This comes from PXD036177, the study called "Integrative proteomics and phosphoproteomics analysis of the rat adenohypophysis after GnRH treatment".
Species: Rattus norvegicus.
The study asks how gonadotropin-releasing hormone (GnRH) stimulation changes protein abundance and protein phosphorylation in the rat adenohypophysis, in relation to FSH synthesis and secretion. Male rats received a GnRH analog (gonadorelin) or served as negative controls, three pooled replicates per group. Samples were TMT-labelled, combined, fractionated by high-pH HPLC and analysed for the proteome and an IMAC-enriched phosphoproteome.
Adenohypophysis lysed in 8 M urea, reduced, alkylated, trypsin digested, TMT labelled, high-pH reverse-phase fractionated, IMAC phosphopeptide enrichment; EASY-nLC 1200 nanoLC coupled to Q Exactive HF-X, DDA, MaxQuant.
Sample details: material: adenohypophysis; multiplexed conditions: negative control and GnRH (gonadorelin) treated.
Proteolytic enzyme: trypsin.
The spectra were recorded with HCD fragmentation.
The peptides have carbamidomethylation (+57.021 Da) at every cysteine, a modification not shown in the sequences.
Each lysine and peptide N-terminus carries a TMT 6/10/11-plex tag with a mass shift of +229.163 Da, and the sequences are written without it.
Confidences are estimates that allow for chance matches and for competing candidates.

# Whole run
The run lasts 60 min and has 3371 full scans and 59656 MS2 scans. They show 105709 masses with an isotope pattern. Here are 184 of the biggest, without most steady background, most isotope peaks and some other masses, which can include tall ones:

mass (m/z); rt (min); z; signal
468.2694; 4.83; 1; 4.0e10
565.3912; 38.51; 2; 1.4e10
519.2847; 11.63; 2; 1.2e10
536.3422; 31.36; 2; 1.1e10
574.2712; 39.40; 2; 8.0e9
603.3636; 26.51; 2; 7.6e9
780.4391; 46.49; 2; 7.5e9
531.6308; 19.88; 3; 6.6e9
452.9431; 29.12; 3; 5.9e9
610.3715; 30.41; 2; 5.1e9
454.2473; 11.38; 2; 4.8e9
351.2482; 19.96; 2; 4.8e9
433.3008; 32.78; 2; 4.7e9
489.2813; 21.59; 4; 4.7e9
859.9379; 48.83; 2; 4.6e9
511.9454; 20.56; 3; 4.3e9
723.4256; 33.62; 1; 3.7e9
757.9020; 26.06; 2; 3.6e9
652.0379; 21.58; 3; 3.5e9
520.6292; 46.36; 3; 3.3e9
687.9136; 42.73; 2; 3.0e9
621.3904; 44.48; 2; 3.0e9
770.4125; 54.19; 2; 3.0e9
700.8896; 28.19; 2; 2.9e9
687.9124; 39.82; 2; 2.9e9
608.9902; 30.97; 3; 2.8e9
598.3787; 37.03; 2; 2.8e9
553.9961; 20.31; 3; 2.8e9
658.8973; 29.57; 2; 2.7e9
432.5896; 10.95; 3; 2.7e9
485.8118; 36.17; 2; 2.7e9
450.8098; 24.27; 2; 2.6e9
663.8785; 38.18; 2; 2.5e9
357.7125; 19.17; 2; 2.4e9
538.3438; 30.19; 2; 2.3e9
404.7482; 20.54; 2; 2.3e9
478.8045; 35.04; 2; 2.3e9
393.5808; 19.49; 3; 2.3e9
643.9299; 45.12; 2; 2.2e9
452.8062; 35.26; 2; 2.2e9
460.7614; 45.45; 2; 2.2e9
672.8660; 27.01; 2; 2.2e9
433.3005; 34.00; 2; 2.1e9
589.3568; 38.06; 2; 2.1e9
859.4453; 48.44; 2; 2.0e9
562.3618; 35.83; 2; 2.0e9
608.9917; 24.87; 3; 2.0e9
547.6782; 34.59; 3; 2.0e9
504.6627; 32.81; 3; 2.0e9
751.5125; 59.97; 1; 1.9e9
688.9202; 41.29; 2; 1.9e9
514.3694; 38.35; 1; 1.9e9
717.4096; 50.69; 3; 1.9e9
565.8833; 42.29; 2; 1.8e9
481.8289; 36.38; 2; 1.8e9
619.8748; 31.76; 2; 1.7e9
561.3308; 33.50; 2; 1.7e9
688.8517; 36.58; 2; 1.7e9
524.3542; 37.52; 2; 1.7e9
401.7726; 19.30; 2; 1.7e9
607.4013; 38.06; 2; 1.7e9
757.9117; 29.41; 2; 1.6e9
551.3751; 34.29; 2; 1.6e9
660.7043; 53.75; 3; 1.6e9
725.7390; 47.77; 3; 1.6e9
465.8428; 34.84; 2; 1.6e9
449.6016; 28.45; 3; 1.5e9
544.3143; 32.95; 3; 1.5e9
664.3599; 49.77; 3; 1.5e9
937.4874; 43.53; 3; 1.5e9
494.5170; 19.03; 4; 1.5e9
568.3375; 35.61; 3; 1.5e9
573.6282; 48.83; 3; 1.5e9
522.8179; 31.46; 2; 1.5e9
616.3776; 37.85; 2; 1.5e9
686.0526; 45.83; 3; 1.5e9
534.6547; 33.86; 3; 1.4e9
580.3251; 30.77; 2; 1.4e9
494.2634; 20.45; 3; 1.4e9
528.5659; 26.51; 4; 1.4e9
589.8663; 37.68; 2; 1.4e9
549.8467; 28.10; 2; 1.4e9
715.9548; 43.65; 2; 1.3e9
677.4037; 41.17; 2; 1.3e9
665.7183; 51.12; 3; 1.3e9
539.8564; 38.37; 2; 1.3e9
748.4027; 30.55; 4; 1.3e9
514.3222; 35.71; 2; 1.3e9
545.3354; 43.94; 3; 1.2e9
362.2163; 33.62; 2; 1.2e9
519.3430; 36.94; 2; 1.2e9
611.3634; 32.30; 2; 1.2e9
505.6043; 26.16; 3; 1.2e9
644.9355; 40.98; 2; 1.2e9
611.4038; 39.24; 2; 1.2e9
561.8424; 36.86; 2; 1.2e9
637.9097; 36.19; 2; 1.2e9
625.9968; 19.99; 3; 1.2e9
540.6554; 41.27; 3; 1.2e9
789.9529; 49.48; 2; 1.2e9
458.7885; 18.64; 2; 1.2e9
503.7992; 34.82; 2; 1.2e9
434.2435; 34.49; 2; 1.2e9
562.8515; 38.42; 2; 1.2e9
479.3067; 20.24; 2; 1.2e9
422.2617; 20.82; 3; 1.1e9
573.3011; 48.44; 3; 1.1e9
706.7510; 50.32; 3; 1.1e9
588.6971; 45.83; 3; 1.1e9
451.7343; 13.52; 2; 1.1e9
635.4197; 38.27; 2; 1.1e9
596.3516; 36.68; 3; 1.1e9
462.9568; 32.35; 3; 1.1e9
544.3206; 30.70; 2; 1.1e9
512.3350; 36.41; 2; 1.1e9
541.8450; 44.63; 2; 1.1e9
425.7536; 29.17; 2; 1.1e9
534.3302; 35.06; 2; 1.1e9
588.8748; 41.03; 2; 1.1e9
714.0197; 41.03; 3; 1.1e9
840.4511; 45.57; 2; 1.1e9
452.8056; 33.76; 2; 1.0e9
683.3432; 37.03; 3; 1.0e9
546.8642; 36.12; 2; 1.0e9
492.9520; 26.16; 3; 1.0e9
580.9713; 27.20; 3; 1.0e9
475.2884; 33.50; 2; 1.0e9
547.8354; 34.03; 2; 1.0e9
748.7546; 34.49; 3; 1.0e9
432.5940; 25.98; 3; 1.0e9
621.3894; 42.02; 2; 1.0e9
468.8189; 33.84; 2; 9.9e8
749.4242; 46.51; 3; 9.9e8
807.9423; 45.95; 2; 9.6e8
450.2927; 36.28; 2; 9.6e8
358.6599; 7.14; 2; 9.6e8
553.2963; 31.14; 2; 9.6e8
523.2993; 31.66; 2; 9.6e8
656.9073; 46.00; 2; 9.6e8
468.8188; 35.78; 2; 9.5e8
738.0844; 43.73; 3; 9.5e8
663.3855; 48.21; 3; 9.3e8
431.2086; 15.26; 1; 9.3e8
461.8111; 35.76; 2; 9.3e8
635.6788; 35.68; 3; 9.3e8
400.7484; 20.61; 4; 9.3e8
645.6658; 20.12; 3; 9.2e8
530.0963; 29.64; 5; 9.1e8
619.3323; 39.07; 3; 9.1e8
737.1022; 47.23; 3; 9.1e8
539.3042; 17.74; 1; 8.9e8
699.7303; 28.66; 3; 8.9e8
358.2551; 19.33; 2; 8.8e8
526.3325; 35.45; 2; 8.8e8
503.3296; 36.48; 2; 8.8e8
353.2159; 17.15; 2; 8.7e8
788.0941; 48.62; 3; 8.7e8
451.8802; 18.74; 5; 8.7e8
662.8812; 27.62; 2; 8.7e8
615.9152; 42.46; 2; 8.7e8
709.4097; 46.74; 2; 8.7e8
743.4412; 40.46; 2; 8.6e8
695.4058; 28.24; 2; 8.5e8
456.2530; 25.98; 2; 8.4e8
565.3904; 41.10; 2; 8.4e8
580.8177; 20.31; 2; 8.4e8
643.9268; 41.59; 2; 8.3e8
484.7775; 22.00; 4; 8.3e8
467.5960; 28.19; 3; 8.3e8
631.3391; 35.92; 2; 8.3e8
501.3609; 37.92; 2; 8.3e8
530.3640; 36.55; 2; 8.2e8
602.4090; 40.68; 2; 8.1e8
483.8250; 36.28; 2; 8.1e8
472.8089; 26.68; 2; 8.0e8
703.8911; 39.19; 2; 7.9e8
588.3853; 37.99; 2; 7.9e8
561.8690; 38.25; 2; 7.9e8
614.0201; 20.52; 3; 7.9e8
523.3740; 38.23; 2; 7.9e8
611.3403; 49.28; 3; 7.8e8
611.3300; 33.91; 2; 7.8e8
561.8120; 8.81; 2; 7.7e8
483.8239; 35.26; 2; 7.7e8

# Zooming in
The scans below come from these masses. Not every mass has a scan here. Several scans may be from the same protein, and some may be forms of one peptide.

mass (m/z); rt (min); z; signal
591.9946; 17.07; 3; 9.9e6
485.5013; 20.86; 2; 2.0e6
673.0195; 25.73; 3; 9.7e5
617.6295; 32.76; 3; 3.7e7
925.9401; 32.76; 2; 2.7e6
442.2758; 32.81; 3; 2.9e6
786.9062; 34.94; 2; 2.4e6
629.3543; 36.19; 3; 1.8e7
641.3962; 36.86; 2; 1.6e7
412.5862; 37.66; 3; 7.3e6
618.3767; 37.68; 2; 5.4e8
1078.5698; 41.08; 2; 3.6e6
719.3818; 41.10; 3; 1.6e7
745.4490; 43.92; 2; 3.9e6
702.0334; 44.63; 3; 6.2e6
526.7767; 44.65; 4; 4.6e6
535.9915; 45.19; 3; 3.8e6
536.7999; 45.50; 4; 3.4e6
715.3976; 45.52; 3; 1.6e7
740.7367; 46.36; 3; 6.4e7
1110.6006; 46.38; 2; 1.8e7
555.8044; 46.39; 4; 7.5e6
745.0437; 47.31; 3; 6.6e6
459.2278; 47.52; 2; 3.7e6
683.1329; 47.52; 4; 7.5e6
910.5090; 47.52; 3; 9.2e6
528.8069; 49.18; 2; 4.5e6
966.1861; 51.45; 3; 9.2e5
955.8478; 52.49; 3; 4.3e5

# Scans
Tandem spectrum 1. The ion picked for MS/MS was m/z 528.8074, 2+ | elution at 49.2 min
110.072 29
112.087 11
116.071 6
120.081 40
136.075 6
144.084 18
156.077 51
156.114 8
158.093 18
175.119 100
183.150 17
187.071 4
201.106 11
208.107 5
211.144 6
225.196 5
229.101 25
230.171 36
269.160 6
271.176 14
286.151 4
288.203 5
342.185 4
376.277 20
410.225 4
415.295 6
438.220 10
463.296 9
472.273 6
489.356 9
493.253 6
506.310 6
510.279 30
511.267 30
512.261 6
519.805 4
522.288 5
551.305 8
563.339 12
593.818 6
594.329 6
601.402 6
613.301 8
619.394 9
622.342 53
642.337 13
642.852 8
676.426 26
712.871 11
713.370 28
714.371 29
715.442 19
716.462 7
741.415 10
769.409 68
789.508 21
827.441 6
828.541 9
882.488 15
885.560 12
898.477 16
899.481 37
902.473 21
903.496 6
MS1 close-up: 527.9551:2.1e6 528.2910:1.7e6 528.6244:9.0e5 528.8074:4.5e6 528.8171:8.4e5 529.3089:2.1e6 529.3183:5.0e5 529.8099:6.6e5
Peptide candidates:
1. FSSAFIR [fairly confident]
Protein: Aldehyde dehydrogenase (Aldh3b2, A0A8I6AKN2)
Peak assignments:
175.119,y1
769.409,b5
622.342,b4
120.081,imm(F)
230.171,tag ion
158.093,y1-NH3
882.488,b6
271.176,y2-NH3
112.087,imm(R-NH3)
741.415,a5
551.305,b3
506.310,y4
288.203,y2
519.805,prec-H2O++

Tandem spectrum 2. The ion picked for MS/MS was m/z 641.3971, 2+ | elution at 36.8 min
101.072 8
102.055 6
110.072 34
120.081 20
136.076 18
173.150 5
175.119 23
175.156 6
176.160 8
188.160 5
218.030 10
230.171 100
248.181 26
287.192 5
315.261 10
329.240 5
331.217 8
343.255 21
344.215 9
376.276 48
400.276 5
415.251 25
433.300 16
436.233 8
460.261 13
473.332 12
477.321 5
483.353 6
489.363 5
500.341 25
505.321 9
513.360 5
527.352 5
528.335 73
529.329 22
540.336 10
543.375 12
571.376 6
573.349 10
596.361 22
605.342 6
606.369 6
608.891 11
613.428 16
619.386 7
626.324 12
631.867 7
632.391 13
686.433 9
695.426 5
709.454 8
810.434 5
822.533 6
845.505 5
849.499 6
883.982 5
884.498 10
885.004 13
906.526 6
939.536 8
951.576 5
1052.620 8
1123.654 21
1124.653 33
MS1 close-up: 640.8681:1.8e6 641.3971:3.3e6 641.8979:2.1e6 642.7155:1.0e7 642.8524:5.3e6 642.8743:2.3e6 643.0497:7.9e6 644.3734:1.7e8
Peptide candidates:
1. TELLYGK [confident]
Protein: Transforming, acidic coiled-coil containing protein 2 (Tacc2, A0A0G2K598)
Peak assignments:
230.171,tag ion
376.276,y1
596.361,y3
136.076,imm(Y)
433.300,y2
632.391,prec-H2O++
460.261,b2
573.349,b3
686.433,b4
331.217,b1
709.454,y4
849.499,b5
822.533,y5
102.055,imm(E)
906.526,b6
951.576,y6

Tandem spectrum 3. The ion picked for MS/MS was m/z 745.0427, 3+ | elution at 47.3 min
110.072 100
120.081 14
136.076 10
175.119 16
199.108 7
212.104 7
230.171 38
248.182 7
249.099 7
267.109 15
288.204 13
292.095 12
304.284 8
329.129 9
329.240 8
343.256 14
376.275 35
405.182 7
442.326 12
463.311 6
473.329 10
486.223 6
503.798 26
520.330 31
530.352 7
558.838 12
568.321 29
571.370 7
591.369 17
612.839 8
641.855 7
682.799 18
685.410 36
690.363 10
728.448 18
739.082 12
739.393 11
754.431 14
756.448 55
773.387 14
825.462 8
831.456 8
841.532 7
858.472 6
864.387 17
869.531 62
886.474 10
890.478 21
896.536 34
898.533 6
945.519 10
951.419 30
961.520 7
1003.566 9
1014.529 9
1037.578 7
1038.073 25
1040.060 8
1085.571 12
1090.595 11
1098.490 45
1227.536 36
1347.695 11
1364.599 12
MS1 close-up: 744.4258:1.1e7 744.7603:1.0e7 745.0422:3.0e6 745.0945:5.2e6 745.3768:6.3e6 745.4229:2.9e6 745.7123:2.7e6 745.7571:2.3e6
Peptide candidates:
1. VLQDAIHEFSGTCEELR [confident]
Protein: Tetratricopeptide repeat domain 21B (Ttc21b, A0A8I6GBB8)
Peak assignments:
110.072,imm(H)
869.531,b6
756.448,b5
1098.490,y9
230.171,tag ion
685.410,b4
1227.536,y10
951.419,y8
568.321,b8++
503.798,b7++
682.799,y11++
728.448,a5
864.387,y7
175.119,y1
267.109,internal HE
120.081,imm(F)
288.204,y2
442.326,b2
1364.599,y11
329.240,b1
641.855,b9++
841.532,a6
249.099,internal HE-H2O

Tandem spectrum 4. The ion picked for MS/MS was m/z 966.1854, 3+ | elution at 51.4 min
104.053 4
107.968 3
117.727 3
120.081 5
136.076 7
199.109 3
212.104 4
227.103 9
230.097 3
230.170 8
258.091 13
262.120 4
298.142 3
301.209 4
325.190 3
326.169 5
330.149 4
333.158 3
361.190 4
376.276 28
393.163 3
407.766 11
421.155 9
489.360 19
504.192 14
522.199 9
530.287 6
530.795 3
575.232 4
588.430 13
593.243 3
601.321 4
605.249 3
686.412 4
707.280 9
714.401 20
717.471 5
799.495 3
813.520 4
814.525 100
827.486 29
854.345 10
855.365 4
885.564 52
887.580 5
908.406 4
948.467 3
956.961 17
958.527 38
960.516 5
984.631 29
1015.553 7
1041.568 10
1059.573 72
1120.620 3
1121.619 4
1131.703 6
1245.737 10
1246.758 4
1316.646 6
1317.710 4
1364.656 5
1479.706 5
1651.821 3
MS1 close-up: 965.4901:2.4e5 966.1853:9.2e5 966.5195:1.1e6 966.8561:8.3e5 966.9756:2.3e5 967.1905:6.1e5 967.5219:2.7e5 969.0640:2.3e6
Peptide candidates:
1. AENGLLMTPCYTANFVAPEVLK [confident]
Protein: Ribosomal protein S6 kinase (Rps6ka3, A0A8I6AR08)
Peak assignments:
814.525,y5
1059.573,b8
885.564,y6
958.527,b7
827.486,b6
984.631,y7
376.276,y1
714.401,b5
489.360,y2
588.430,y3
258.091,internal PC
407.766,y5++
1041.568,b8-H2O
1245.737,y9
707.280,internal PCYTAN
227.103,internal PE
522.199,internal TPCY
421.155,internal PCY
230.170,tag ion
136.076,imm(Y)
1131.703,y8
1316.646,b10
120.081,imm(F)
960.516,prec-NH3+++
717.471,y4
1479.706,b11
326.169,internal PEV
104.053,imm(M)
262.120,internal NF
361.190,internal NFV
301.209,b1
330.149,internal MTP
601.321,b4
333.158,internal ANF
230.097,internal PC-CO
593.243,internal PCYTA
298.142,internal APE
199.109,internal TP
1651.821,b13
799.495,a6

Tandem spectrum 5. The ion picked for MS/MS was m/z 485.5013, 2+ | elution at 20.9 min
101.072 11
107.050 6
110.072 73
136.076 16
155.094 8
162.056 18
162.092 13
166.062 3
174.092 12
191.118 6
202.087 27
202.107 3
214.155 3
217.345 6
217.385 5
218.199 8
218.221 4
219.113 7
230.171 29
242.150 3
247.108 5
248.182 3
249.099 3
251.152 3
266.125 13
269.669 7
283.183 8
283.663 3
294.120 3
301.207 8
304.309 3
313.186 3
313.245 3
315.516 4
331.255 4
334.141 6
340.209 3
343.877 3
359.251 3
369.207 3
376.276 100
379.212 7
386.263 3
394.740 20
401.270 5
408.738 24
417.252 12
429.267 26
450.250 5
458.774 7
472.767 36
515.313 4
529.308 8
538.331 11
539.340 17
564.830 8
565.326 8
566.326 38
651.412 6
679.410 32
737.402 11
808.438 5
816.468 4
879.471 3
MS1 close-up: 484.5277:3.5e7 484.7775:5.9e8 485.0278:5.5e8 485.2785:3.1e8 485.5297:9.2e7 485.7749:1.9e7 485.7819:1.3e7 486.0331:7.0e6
Peptide candidates: not identified

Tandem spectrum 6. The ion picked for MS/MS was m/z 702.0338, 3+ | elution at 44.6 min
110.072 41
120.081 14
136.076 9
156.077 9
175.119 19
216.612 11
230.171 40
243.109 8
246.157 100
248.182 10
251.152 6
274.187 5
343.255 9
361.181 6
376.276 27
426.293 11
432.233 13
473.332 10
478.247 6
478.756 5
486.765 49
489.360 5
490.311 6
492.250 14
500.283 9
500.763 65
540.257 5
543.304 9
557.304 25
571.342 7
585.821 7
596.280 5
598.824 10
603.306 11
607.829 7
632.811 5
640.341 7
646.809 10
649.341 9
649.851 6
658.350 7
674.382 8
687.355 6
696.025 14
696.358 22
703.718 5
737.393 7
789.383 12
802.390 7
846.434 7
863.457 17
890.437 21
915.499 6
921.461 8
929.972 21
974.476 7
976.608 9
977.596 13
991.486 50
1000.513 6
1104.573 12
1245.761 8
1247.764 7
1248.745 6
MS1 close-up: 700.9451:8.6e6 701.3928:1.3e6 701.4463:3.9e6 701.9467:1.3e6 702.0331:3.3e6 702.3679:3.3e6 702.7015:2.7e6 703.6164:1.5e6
Peptide candidates:
1. RDTFNHLTTWLEDAR [confident]
Protein: Ras-related protein Rab-2A (Rab2a, P05712)
Peak assignments:
246.157,y2
500.763,b6++
991.486,y8
110.072,imm(H)
230.171,tag ion
557.304,b7++
696.358,prec-NH3+++
890.437,y7
929.972,b13++
175.119,y1
863.457,b5
696.025,prec-H2O+++
492.250,b6-NH3++
120.081,imm(F)
432.233,b5++
1104.573,y9
789.383,y6
603.306,y5
598.824,b8-H2O++
649.341,b9-H2O++
921.461,b13-NH3++
802.390,y13++
658.350,b9++
607.829,b8++
846.434,b5-NH3
1000.513,b6
251.152,b2++
361.181,y3

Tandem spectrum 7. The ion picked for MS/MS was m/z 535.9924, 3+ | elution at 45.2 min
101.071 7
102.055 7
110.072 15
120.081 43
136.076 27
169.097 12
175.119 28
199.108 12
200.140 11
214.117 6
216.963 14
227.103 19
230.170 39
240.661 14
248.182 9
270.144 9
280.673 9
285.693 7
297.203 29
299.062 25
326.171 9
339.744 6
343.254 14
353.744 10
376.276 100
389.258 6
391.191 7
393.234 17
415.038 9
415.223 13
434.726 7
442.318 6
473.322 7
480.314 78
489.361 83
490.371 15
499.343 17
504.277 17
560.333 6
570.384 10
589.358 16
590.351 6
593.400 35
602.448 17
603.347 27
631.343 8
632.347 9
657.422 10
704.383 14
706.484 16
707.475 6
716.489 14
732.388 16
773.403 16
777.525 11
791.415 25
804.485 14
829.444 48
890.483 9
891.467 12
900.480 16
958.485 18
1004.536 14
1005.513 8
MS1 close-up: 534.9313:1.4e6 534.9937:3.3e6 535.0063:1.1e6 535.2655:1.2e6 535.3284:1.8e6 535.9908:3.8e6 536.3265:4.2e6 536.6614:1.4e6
Peptide candidates:
1. LHLLAPEVLTDR [confident]
Protein: Transforming, acidic coiled-coil containing protein 2 (Tacc2, A0A0G2K598)
Peak assignments:
480.314,b2
829.444,y7
230.170,tag ion
593.400,b3
297.203,b3++
175.119,y1
603.347,y5
504.277,y4
732.388,y6
706.484,b4
900.480,y8
110.072,imm(H)
240.661,b2++
343.254,b1
415.223,y7++
777.525,b5
353.744,b4++
326.171,internal PEV
102.055,imm(E)
391.191,y3
389.258,b5++

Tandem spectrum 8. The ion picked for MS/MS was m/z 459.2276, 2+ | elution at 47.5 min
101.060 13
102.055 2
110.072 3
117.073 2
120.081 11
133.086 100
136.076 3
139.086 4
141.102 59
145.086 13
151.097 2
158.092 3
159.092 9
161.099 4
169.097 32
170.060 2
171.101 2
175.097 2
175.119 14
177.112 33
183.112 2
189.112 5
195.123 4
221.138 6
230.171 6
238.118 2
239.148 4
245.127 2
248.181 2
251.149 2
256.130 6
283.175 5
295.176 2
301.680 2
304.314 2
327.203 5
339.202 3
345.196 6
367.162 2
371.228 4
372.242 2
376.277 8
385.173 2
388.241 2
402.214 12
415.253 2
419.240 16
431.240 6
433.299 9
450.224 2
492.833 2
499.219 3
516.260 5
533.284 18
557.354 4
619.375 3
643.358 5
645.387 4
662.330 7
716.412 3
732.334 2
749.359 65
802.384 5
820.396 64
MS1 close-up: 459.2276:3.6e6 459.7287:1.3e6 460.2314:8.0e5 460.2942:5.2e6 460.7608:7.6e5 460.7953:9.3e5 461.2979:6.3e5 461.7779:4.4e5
Peptide candidates: none found

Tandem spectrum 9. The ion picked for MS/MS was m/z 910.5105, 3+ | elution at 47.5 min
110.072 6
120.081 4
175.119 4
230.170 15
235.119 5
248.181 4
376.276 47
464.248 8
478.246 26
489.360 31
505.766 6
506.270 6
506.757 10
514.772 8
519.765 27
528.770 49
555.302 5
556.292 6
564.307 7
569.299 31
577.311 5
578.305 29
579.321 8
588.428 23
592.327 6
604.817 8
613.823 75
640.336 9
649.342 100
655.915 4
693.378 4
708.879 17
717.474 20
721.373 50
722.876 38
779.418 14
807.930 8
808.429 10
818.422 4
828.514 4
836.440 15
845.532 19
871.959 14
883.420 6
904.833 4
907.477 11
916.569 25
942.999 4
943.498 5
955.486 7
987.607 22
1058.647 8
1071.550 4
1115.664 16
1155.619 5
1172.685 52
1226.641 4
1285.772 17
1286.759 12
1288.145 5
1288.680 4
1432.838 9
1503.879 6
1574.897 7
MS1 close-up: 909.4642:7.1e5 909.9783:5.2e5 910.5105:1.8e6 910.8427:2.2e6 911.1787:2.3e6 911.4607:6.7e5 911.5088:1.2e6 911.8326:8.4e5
Peptide candidates:
1. YGAAEPHTVAAFLGGAAAQEVIK [confident]
Protein: NEDD8-activating enzyme E1 regulatory subunit (Nae1, Q9Z1A5)
Peak assignments:
649.342,b11++
613.823,b10++
1172.685,y10
721.373,b5
528.770,b8++
376.276,y1
722.876,b12++
489.360,y2
569.299,b9-H2O++
578.305,b9++
519.765,b8-H2O++
478.246,b7++
916.569,y6
588.428,y3
987.607,y7
717.474,y4
845.532,y5
1285.772,y11
1115.664,y9
230.170,tag ion
836.440,b15++
871.959,b16++
779.418,b13++
907.477,b17++
808.429,b14++ isotope
1432.838,y12
640.336,b11-H2O++
604.817,b10-H2O++
807.930,b14++
1058.647,y8
955.486,b7
592.327,b4
1503.879,y13
110.072,imm(H)
506.270,internal PHTVA
943.498,b18++ isotope
577.311,internal PHTVAA
235.119,internal PH
818.422,b6
1071.550,b20++
942.999,b18++
904.833,prec-NH3+++
693.378,a5
120.081,imm(F)
1226.641,b10

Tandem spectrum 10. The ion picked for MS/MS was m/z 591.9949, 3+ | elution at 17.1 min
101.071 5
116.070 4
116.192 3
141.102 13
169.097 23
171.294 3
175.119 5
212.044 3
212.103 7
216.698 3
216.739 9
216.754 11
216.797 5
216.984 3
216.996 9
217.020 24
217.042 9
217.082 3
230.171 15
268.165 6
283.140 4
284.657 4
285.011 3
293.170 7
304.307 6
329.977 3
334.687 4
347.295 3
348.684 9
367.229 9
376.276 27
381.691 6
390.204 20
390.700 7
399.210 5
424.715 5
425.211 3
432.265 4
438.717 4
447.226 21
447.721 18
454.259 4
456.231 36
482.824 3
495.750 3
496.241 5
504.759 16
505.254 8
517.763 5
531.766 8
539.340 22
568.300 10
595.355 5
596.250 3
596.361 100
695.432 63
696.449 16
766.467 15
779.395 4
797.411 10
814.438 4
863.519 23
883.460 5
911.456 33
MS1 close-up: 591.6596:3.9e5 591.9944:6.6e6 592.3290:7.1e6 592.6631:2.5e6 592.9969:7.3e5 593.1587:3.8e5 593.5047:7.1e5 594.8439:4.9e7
Peptide candidates:
1. HSNQTNPAVGYK [confident]
Protein: Tetratricopeptide repeat domain 21B (Ttc21b, A0A8I6GBB8)
Peak assignments:
596.361,y3
695.432,y4
456.231,b6++
911.456,b6
376.276,y1
169.097,internal PA
863.519,y6
539.340,y2
447.226,b6-H2O++
390.204,b5-H2O++
447.721,b6-NH3++
504.759,b7++
766.467,y5
230.171,tag ion
141.102,internal PA-CO
797.411,b5
568.300,b3
348.684,b4++
367.229,b1
531.766,b8-NH3++
390.700,b5-NH3++
212.103,internal NP
268.165,internal PAV
399.210,b5++
496.241,b7-NH3++
883.460,a6
101.071,imm(Q)
779.395,b5-H2O
454.259,b2
283.140,internal NPA
284.657,b3++
432.265,y6++
495.750,b7-H2O++

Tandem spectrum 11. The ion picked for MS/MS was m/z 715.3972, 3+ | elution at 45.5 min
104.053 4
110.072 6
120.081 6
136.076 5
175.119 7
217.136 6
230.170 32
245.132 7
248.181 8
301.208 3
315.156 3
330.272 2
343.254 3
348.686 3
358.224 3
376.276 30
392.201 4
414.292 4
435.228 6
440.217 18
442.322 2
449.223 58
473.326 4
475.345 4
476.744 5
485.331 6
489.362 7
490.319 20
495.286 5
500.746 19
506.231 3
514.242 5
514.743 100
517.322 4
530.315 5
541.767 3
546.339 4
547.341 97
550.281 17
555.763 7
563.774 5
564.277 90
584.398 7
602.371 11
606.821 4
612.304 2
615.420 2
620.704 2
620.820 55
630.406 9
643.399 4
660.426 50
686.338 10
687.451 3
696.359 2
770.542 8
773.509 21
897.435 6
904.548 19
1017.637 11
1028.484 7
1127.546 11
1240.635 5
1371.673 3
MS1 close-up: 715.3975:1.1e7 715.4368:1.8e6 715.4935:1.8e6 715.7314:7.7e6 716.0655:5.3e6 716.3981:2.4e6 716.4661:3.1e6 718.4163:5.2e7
Peptide candidates:
1. QHSNSNMVIMLIGNK [confident]
Protein: Ras-related protein Rab-2A (Rab2a, P05712)
Peak assignments:
514.743,b7++
547.341,y3
564.277,b8++
449.223,b6++
620.820,b9++
660.426,y4
230.170,tag ion
376.276,y1
773.509,y5
490.319,y2
904.548,y6
440.217,b6-H2O++
1127.546,b8
1017.637,y7
686.338,b10++
555.763,b8-NH3++
245.132,internal IM
1028.484,b7
110.072,imm(H)
897.435,b6
217.136,internal IM-CO
1240.635,b9
530.315,y3-NH3
495.286,b2
104.053,imm(M)
392.201,b5++
643.399,y4-NH3
506.231,b7-NH3++
348.686,b4++
1371.673,b10
612.304,b9-NH3++
696.359,b4

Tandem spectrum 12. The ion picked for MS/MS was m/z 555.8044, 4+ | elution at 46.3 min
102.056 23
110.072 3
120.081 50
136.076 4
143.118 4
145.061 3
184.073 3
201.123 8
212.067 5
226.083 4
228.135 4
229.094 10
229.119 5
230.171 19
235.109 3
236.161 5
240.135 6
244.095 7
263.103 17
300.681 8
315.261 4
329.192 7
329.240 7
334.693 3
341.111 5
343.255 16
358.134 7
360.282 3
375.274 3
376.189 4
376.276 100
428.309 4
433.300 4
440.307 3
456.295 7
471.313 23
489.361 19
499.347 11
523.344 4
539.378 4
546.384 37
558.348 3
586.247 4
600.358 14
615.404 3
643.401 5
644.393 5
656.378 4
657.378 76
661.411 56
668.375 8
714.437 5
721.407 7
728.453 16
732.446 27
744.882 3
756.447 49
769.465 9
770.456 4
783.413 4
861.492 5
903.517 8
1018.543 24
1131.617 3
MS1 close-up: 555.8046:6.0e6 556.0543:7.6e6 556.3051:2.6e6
Peptide candidates:
1. IQEGVFDINNEAN[+0.9840]GIK [confident]
Protein: Ras-related protein Rab-2A (Rab2a, P05712)
Peak assignments:
376.276,y1
657.378,b4
661.411,y4
120.081,imm(F)
756.447,b5
546.384,y3
732.446,y5
1018.543,b7
471.313,b2
102.056,imm(E)
489.361,y2
230.171,tag ion
263.103,internal FD
728.453,a5
343.255,b1
600.358,b3
229.094,internal NN
201.123,internal DI-CO
903.517,b6
244.095,internal NE
358.134,internal NNE
643.401,y4-H2O
861.492,y6
229.119,internal DI
315.261,a1
228.135,internal IN
376.189,internal FDI
226.083,internal NE-H2O
235.109,internal FD-CO

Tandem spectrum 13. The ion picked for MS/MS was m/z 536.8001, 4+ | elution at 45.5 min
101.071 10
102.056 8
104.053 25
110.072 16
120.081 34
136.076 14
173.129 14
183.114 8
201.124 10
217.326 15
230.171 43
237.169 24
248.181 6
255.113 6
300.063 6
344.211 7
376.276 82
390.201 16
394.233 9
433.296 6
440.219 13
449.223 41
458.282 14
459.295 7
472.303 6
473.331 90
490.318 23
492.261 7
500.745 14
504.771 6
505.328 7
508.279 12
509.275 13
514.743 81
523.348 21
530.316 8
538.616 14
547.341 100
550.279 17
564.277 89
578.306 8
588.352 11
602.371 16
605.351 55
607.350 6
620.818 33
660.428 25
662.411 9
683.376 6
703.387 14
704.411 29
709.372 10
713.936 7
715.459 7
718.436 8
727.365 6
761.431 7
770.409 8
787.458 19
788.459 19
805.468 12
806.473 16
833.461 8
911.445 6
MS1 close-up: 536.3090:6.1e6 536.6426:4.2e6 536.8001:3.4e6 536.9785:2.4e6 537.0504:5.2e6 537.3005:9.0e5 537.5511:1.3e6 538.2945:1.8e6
The same neutral mass as scan 11, at another charge and at about the same time. Recurring here: scan 11's b6++, b7++, b8++, b9++, y1, y2, y3 and y4.
Peptide candidates:
1. QHSNSNMVIMLIGNK [confident]
Protein: Ras-related protein Rab-2A (Rab2a, P05712)
Peak assignments:
547.341,y3
564.277,b8++
376.276,y1
514.743,b7++
230.171,tag ion
449.223,b6++
620.818,b9++
660.428,y4
104.053,imm(M)
490.318,y2
110.072,imm(H)
440.219,b6-H2O++
101.071,imm(Q)
530.316,y3-NH3
Likely interfering peptide: DLFVTVDDPK (3+), giving b2 458.282, y2 473.331, y3 588.352, b3 605.351, y4 703.387, b5 805.468

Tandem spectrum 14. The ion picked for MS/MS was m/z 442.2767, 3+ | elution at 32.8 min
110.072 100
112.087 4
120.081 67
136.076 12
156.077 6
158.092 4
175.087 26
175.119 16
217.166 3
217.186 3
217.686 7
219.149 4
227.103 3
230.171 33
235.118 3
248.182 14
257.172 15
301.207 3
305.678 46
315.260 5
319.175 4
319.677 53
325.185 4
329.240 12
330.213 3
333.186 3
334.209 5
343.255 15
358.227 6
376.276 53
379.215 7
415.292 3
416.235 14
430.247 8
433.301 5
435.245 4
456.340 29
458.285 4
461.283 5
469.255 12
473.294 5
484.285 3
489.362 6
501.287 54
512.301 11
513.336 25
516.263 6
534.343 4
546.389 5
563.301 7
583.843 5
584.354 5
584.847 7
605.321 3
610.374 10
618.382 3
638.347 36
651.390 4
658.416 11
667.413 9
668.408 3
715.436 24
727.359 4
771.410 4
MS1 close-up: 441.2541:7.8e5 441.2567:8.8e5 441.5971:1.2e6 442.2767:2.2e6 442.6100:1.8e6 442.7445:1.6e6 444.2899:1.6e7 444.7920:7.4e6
Peptide candidates:
1. ILQMSFK [leaning]
Protein: Lysophosphatidylcholine acyltransferase 2B (Lpcat2b, Q4V8A1), if the peptide is right
Peak assignments:
120.081,imm(F)
376.276,y1
230.171,tag ion
456.340,b2
715.436,b4
343.255,b1
610.374,y3
315.260,a1
435.245,y5++

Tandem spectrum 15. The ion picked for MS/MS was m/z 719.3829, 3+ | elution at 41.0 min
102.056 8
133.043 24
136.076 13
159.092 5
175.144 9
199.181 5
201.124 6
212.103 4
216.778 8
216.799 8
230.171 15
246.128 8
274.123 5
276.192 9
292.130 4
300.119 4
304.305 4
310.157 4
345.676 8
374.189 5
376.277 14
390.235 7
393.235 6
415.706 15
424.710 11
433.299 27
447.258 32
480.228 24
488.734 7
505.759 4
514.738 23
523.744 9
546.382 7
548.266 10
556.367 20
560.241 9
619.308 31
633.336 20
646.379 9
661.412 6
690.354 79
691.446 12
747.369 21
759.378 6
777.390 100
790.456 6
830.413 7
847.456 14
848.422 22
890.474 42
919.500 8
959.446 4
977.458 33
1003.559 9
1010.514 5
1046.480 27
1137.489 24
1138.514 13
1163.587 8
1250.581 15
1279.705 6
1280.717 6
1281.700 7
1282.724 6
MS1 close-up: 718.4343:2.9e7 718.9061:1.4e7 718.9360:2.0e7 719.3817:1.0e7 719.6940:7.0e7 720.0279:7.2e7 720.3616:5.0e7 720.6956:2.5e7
Peptide candidates:
1. YPGVSNYQVEEDIGK [confident]
Protein: NEDD8-activating enzyme E1 regulatory subunit (Nae1, Q9Z1A5)
Peak assignments:
433.299,y2
747.369,y11-NH3++
230.171,tag ion
376.277,y1
847.456,b6
136.076,imm(Y)
646.379,b4
102.056,imm(E)
919.500,y6
546.382,y3
393.235,b1
661.412,y4
790.456,y5
1010.514,b7

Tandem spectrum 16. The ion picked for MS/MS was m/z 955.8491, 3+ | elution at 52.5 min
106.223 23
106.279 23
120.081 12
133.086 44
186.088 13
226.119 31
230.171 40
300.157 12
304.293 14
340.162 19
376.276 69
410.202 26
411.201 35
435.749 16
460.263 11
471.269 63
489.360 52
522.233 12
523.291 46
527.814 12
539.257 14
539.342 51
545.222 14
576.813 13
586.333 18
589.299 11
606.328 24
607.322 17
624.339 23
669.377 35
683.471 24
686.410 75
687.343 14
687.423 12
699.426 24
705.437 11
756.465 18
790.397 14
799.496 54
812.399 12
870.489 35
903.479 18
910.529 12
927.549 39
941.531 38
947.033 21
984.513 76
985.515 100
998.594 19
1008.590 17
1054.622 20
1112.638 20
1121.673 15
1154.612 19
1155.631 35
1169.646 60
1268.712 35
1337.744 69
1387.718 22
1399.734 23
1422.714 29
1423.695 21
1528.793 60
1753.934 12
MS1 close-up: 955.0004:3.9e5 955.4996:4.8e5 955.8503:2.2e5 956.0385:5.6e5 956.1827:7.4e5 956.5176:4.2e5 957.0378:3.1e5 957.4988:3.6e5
Peptide candidates:
1. LENLGNALDVMEPQNAQLFYK [confident]
Protein: Tetratricopeptide repeat domain 21B (Ttc21b, A0A8I6GBB8)
Peak assignments:
686.410,y3
1337.744,y9
376.276,y1
1528.793,b12
1169.646,b9
799.496,y4
539.342,y2
230.171,tag ion
927.549,y5
941.531,b7
411.201,internal PQNA
669.377,y9++
1268.712,b10
870.489,b6
226.119,internal PQ
699.426,b4
1399.734,b11
1054.622,b8
1112.638,y7
998.594,y6
340.162,internal PQN
586.333,b3
539.257,internal PQNAQ
186.088,internal NA
300.157,internal ALD
120.081,imm(F)
910.529,y5-NH3
Likely interfering peptide: TECGLLGFVTDLK (2+), giving b2 460.263, y2 489.360, y4 705.437, b5 790.397, b6 903.479, y7 1008.590, b11 1422.714

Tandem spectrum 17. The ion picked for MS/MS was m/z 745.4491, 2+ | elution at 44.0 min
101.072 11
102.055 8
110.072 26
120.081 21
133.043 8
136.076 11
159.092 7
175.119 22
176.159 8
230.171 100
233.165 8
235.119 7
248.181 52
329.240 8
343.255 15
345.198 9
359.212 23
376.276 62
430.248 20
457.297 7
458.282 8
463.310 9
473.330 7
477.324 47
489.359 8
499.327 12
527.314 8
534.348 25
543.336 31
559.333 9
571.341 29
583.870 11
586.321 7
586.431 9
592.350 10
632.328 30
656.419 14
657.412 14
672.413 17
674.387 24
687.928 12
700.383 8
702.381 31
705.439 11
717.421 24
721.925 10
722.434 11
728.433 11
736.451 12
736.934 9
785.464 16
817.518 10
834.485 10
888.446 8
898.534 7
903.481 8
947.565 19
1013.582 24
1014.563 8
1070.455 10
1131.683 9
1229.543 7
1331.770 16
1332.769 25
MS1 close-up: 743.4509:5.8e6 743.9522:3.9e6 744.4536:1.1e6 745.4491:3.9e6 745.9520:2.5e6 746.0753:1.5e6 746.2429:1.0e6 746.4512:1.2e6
Peptide candidates:
1. EAILELDTK [confident]
Protein: Tetratricopeptide repeat domain 21B (Ttc21b, A0A8I6GBB8)
Peak assignments:
230.171,tag ion
376.276,y1
477.324,y2
543.336,b3
1013.582,b7
359.212,b1
430.248,b2
947.565,y6
785.464,b5
656.419,b4
736.451,prec-H2O++
705.439,y4
834.485,y5
592.350,y3
736.934,prec-NH3++
1131.683,y8
102.055,imm(E)
898.534,b6

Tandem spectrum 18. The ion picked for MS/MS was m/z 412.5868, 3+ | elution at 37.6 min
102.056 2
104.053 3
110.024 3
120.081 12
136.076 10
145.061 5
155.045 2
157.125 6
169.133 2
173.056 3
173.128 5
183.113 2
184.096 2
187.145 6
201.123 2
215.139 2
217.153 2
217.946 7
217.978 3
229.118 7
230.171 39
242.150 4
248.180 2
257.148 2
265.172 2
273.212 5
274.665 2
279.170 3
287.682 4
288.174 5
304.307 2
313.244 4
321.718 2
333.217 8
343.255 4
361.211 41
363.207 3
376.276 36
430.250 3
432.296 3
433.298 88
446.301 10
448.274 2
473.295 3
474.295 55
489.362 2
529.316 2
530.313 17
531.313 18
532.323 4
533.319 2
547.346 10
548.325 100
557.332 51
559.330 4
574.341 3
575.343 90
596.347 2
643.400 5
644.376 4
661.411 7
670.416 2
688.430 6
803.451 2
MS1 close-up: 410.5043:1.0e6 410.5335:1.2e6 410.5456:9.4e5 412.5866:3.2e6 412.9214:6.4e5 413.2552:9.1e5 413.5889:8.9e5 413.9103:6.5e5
Peptide candidates:
1. MITIDGK [confident]
Protein: Ras-related protein Rab-2A (Rab2a, P05712)
Peak assignments:
548.325,y3
575.343,b3
433.298,y2
474.295,b2
557.332,b3-H2O
361.211,b1
230.171,tag ion
376.276,y1
530.313,y3-H2O
547.346,a3
446.301,a2
333.217,a1
229.118,internal ID
661.411,y4
187.145,internal IT-CO
688.430,b4
643.400,y4-H2O
145.061,internal DG-CO
644.376,y4-NH3
104.053,imm(M)
173.056,internal DG
201.123,internal ID-CO
215.139,internal IT
670.416,b4-H2O
217.153,y2++
274.665,y3++
803.451,b5

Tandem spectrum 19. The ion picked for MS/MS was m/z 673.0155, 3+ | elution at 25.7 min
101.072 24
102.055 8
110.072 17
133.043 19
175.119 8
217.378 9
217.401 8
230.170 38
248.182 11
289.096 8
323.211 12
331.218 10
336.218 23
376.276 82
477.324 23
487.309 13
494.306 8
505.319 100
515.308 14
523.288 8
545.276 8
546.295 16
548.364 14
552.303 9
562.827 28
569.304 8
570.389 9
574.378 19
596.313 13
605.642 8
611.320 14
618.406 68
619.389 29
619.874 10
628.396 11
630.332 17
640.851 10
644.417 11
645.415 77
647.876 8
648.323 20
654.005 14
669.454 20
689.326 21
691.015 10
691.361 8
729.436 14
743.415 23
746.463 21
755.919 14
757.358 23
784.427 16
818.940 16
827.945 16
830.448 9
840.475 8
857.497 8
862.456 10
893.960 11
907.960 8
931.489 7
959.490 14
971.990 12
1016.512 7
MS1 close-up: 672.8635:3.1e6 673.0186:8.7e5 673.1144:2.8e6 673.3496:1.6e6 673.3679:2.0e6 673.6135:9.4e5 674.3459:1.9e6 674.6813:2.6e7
Peptide candidates:
1. GSWESQQENAPPTK [fairly confident]
Protein: Transforming, acidic coiled-coil containing protein 2 (Tacc2, A0A0G2K598)
Peak assignments:
376.276,y1
230.170,tag ion
101.072,imm(Q)
336.218,y4++
477.324,y2
574.378,y3
102.055,imm(E)

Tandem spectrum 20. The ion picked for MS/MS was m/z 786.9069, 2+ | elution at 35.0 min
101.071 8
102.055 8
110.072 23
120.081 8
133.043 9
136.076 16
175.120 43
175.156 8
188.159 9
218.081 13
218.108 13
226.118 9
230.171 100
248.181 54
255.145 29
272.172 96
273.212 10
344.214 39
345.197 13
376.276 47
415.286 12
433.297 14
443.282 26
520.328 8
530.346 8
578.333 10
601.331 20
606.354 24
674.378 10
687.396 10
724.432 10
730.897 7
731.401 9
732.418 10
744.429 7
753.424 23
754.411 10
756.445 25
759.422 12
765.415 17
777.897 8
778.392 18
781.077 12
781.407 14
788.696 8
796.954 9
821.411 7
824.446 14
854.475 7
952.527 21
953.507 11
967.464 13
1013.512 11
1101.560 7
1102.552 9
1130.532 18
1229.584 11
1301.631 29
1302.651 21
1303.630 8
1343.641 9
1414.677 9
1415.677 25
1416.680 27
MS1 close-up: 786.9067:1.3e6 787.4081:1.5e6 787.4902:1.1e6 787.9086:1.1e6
Peptide candidates:
1. NVYFAQYGEPR [confident]
Protein: Divergent protein kinase domain 2A (Dipk2a, A0A0G2K1M5)
Peak assignments:
230.171,tag ion
272.172,y2
175.120,y1
344.214,b1
255.145,y2-NH3
1301.631,b9
443.282,b2
606.354,b3
753.424,b4
952.527,b6
1130.532,y9
778.392,prec-NH3++
136.076,imm(Y)
824.446,b5
967.464,y8
415.286,a2
1229.584,y10
101.071,imm(Q)
120.081,imm(F)
777.897,prec-H2O++
102.055,imm(E)

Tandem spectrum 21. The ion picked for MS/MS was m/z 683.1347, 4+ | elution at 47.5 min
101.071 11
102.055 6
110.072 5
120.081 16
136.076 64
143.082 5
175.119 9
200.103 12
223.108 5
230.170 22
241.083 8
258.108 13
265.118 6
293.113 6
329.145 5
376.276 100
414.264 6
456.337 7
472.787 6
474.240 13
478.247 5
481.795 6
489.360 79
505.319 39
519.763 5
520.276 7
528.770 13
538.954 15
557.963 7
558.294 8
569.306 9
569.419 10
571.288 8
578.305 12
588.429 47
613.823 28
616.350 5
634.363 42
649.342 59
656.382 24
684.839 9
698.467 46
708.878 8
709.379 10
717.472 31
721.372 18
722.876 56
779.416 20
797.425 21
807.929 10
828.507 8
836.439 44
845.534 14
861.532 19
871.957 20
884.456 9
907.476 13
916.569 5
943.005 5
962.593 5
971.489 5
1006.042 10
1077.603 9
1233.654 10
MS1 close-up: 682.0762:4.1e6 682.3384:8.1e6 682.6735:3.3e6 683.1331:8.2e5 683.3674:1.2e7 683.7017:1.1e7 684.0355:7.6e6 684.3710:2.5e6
Same neutral mass as scan 9, in a different charge state and at about the same time. Shared peaks include scan 9's b16++, b17++, y1, y2, y3, y4, y5 and y6.
Peptide candidates:
1. YGAAEPHTVAAFLGGAAAQEVIK [confident]
Protein: NEDD8-activating enzyme E1 regulatory subunit (Nae1, Q9Z1A5)
Peak assignments:
376.276,y1
489.360,y2
136.076,imm(Y)
649.342,b11++
722.876,b12++
588.429,y3
836.439,b15++
717.472,y4
613.823,b10++
230.170,tag ion
871.957,b16++
779.416,b13++
721.372,b5
120.081,imm(F)
845.534,y5
258.108,internal QE
907.476,b17++
528.770,b8++
578.305,b9++
200.103,internal AQ
101.071,imm(Q)
807.929,b14++
828.507,y5-NH3
102.055,imm(E)
414.264,y5-H2O++
519.763,b8-H2O++
329.145,internal AQE
478.247,b7++
143.082,internal AA
110.072,imm(H)
916.569,y6
Likely interfering peptide: LLLEYTDSSYEEK (3+), giving b2 456.337, y2 505.319, y3 634.363, b4 698.467, y4 797.425, b5 861.532, y5 884.456, y6 971.489, b7 1077.603

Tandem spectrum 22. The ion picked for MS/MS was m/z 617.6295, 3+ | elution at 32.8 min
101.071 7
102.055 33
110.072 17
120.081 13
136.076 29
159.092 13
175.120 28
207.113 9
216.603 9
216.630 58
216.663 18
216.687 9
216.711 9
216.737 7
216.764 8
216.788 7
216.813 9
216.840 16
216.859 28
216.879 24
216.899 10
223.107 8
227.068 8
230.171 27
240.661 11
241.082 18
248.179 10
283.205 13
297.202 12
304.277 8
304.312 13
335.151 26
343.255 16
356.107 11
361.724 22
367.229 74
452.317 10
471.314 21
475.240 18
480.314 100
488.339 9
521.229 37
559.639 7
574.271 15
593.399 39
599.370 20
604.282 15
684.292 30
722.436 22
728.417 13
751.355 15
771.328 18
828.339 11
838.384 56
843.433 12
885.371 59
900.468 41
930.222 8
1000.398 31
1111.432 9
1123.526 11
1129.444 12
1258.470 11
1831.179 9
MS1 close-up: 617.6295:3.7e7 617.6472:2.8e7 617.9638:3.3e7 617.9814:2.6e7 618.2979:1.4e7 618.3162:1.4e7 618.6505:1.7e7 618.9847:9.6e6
Peptide candidates:
1. HLLEEDGGSYWCR [confident]
Protein: Embigin (Emb, O88775)
Peak assignments:
480.314,b2
367.229,b1
885.371,y7
593.399,b3
521.229,y3
102.055,imm(E)
1000.398,y8
684.292,y4
136.076,imm(Y)
175.120,y1
230.171,tag ion
335.151,y2
722.436,b4
361.724,b4++
771.328,y5
110.072,imm(H)
159.092,imm(W)
297.202,b3++
1129.444,y9
240.661,b2++
828.339,y6
1258.470,y10
452.317,a2
1111.432,y9-H2O
Likely interfering peptide: LQQEDGISFEYHR (3+), giving b2 471.314, y3 475.240, b3 599.370, y4 604.282, b4 728.417, y5 751.355, y6 838.384, b6 900.468, y9 1123.526

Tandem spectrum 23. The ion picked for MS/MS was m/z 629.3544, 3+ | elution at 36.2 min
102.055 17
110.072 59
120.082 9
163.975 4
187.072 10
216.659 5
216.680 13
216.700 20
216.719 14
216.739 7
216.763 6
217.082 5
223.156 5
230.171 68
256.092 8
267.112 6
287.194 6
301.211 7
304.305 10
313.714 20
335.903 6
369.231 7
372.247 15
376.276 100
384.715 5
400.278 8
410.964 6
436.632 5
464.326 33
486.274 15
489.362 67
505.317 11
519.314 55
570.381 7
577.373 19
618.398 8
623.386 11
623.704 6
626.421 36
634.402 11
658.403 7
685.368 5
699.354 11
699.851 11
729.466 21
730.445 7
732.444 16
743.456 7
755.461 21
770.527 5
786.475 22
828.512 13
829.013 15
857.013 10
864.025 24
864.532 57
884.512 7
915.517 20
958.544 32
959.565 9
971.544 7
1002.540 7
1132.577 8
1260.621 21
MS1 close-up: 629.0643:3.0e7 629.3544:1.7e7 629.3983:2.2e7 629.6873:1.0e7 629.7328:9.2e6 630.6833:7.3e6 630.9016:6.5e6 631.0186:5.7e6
Peptide candidates:
1. AAFPLGESEEHIK [confident]
Protein: Embigin (Emb, O88775)
Peak assignments:
376.276,y1
230.171,tag ion
489.362,y2
110.072,imm(H)
519.314,b3
626.421,y3
786.475,b6
1260.621,b10
755.461,y4
915.517,b7
313.714,y3++
102.055,imm(E)
486.274,y6++
372.247,b2
699.851,b11++ isotope
699.354,b11++
187.072,internal GE
120.082,imm(F)
1002.540,b8
971.544,y6
301.211,b1
369.231,y4-H2O++
884.512,y5
267.112,internal EH
217.082,internal ES

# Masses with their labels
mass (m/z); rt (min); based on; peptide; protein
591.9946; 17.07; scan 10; HSNQTNPAVGYK; Ttc21b
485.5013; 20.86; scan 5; unknown; -
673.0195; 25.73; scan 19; GSWESQQENAPPTK; Tacc2
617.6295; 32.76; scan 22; HLLEEDGGSYWCR; Emb
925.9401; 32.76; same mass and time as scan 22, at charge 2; HLLEEDGGSYWCR; Emb
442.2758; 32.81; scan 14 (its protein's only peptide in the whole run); ILQMSFK (uncertain); Lpcat2b, if the peptide is right (rests on one peptide)
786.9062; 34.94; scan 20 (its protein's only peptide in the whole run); NVYFAQYGEPR; Dipk2a (rests on one peptide)
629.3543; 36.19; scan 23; AAFPLGESEEHIK; Emb
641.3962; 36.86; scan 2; TELLYGK; Tacc2
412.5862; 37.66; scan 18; MITIDGK; Rab2a
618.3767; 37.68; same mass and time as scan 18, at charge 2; MITIDGK; Rab2a
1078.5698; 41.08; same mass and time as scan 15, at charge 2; YPGVSNYQVEEDIGK; Nae1
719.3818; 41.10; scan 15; YPGVSNYQVEEDIGK; Nae1
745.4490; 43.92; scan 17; EAILELDTK; Ttc21b
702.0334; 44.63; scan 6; RDTFNHLTTWLEDAR; Rab2a
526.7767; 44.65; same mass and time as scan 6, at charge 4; RDTFNHLTTWLEDAR; Rab2a
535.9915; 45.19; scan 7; LHLLAPEVLTDR; Tacc2
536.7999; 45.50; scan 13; QHSNSNMVIMLIGNK; Rab2a
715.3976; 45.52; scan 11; QHSNSNMVIMLIGNK; Rab2a
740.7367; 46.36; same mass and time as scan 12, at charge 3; IQEGVFDINNEAN[+0.9840]GIK; Rab2a
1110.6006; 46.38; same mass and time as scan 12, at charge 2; IQEGVFDINNEAN[+0.9840]GIK; Rab2a
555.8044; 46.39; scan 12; IQEGVFDINNEAN[+0.9840]GIK; Rab2a
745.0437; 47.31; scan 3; VLQDAIHEFSGTCEELR; Ttc21b
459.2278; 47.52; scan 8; unknown; -
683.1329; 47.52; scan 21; YGAAEPHTVAAFLGGAAAQEVIK; Nae1
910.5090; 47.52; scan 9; YGAAEPHTVAAFLGGAAAQEVIK; Nae1
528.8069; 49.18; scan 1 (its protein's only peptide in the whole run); FSSAFIR; Aldh3b2 (rests on one peptide)
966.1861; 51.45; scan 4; AENGLLMTPCYTANFVAPEVLK; Rps6ka3
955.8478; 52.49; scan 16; LENLGNALDVMEPQNAQLFYK; Ttc21b

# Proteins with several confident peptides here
- Scans 2, 7 and 19: 3 peptides of Transforming, acidic coiled-coil containing protein 2 (Tacc2, A0A0G2K598). These scans cover residues 217-223, 1755-1766 and 2173-2186 of its 2874 residues.
- Scans 3, 10, 16 and 17: 4 peptides of Tetratricopeptide repeat domain 21B (Ttc21b, A0A8I6GBB8). These scans cover residues 90-98, 270-290, 638-654 and 1259-1270 of its 1315 residues.
- Scans 6, 11, 12, 13 and 18: 4 peptides of Ras-related protein Rab-2A (Rab2a, P05712). These scans cover residues 47-53, 91-120 and 171-186 of its 212 residues.
- Scans 9, 15 and 21: 2 peptides of NEDD8-activating enzyme E1 regulatory subunit (Nae1, Q9Z1A5). These scans cover residues 442-456 and 485-507 of its 534 residues.
- Scans 22 and 23: 2 peptides of Embigin (Emb, O88775). These scans cover residues 227-252 of its 328 residues.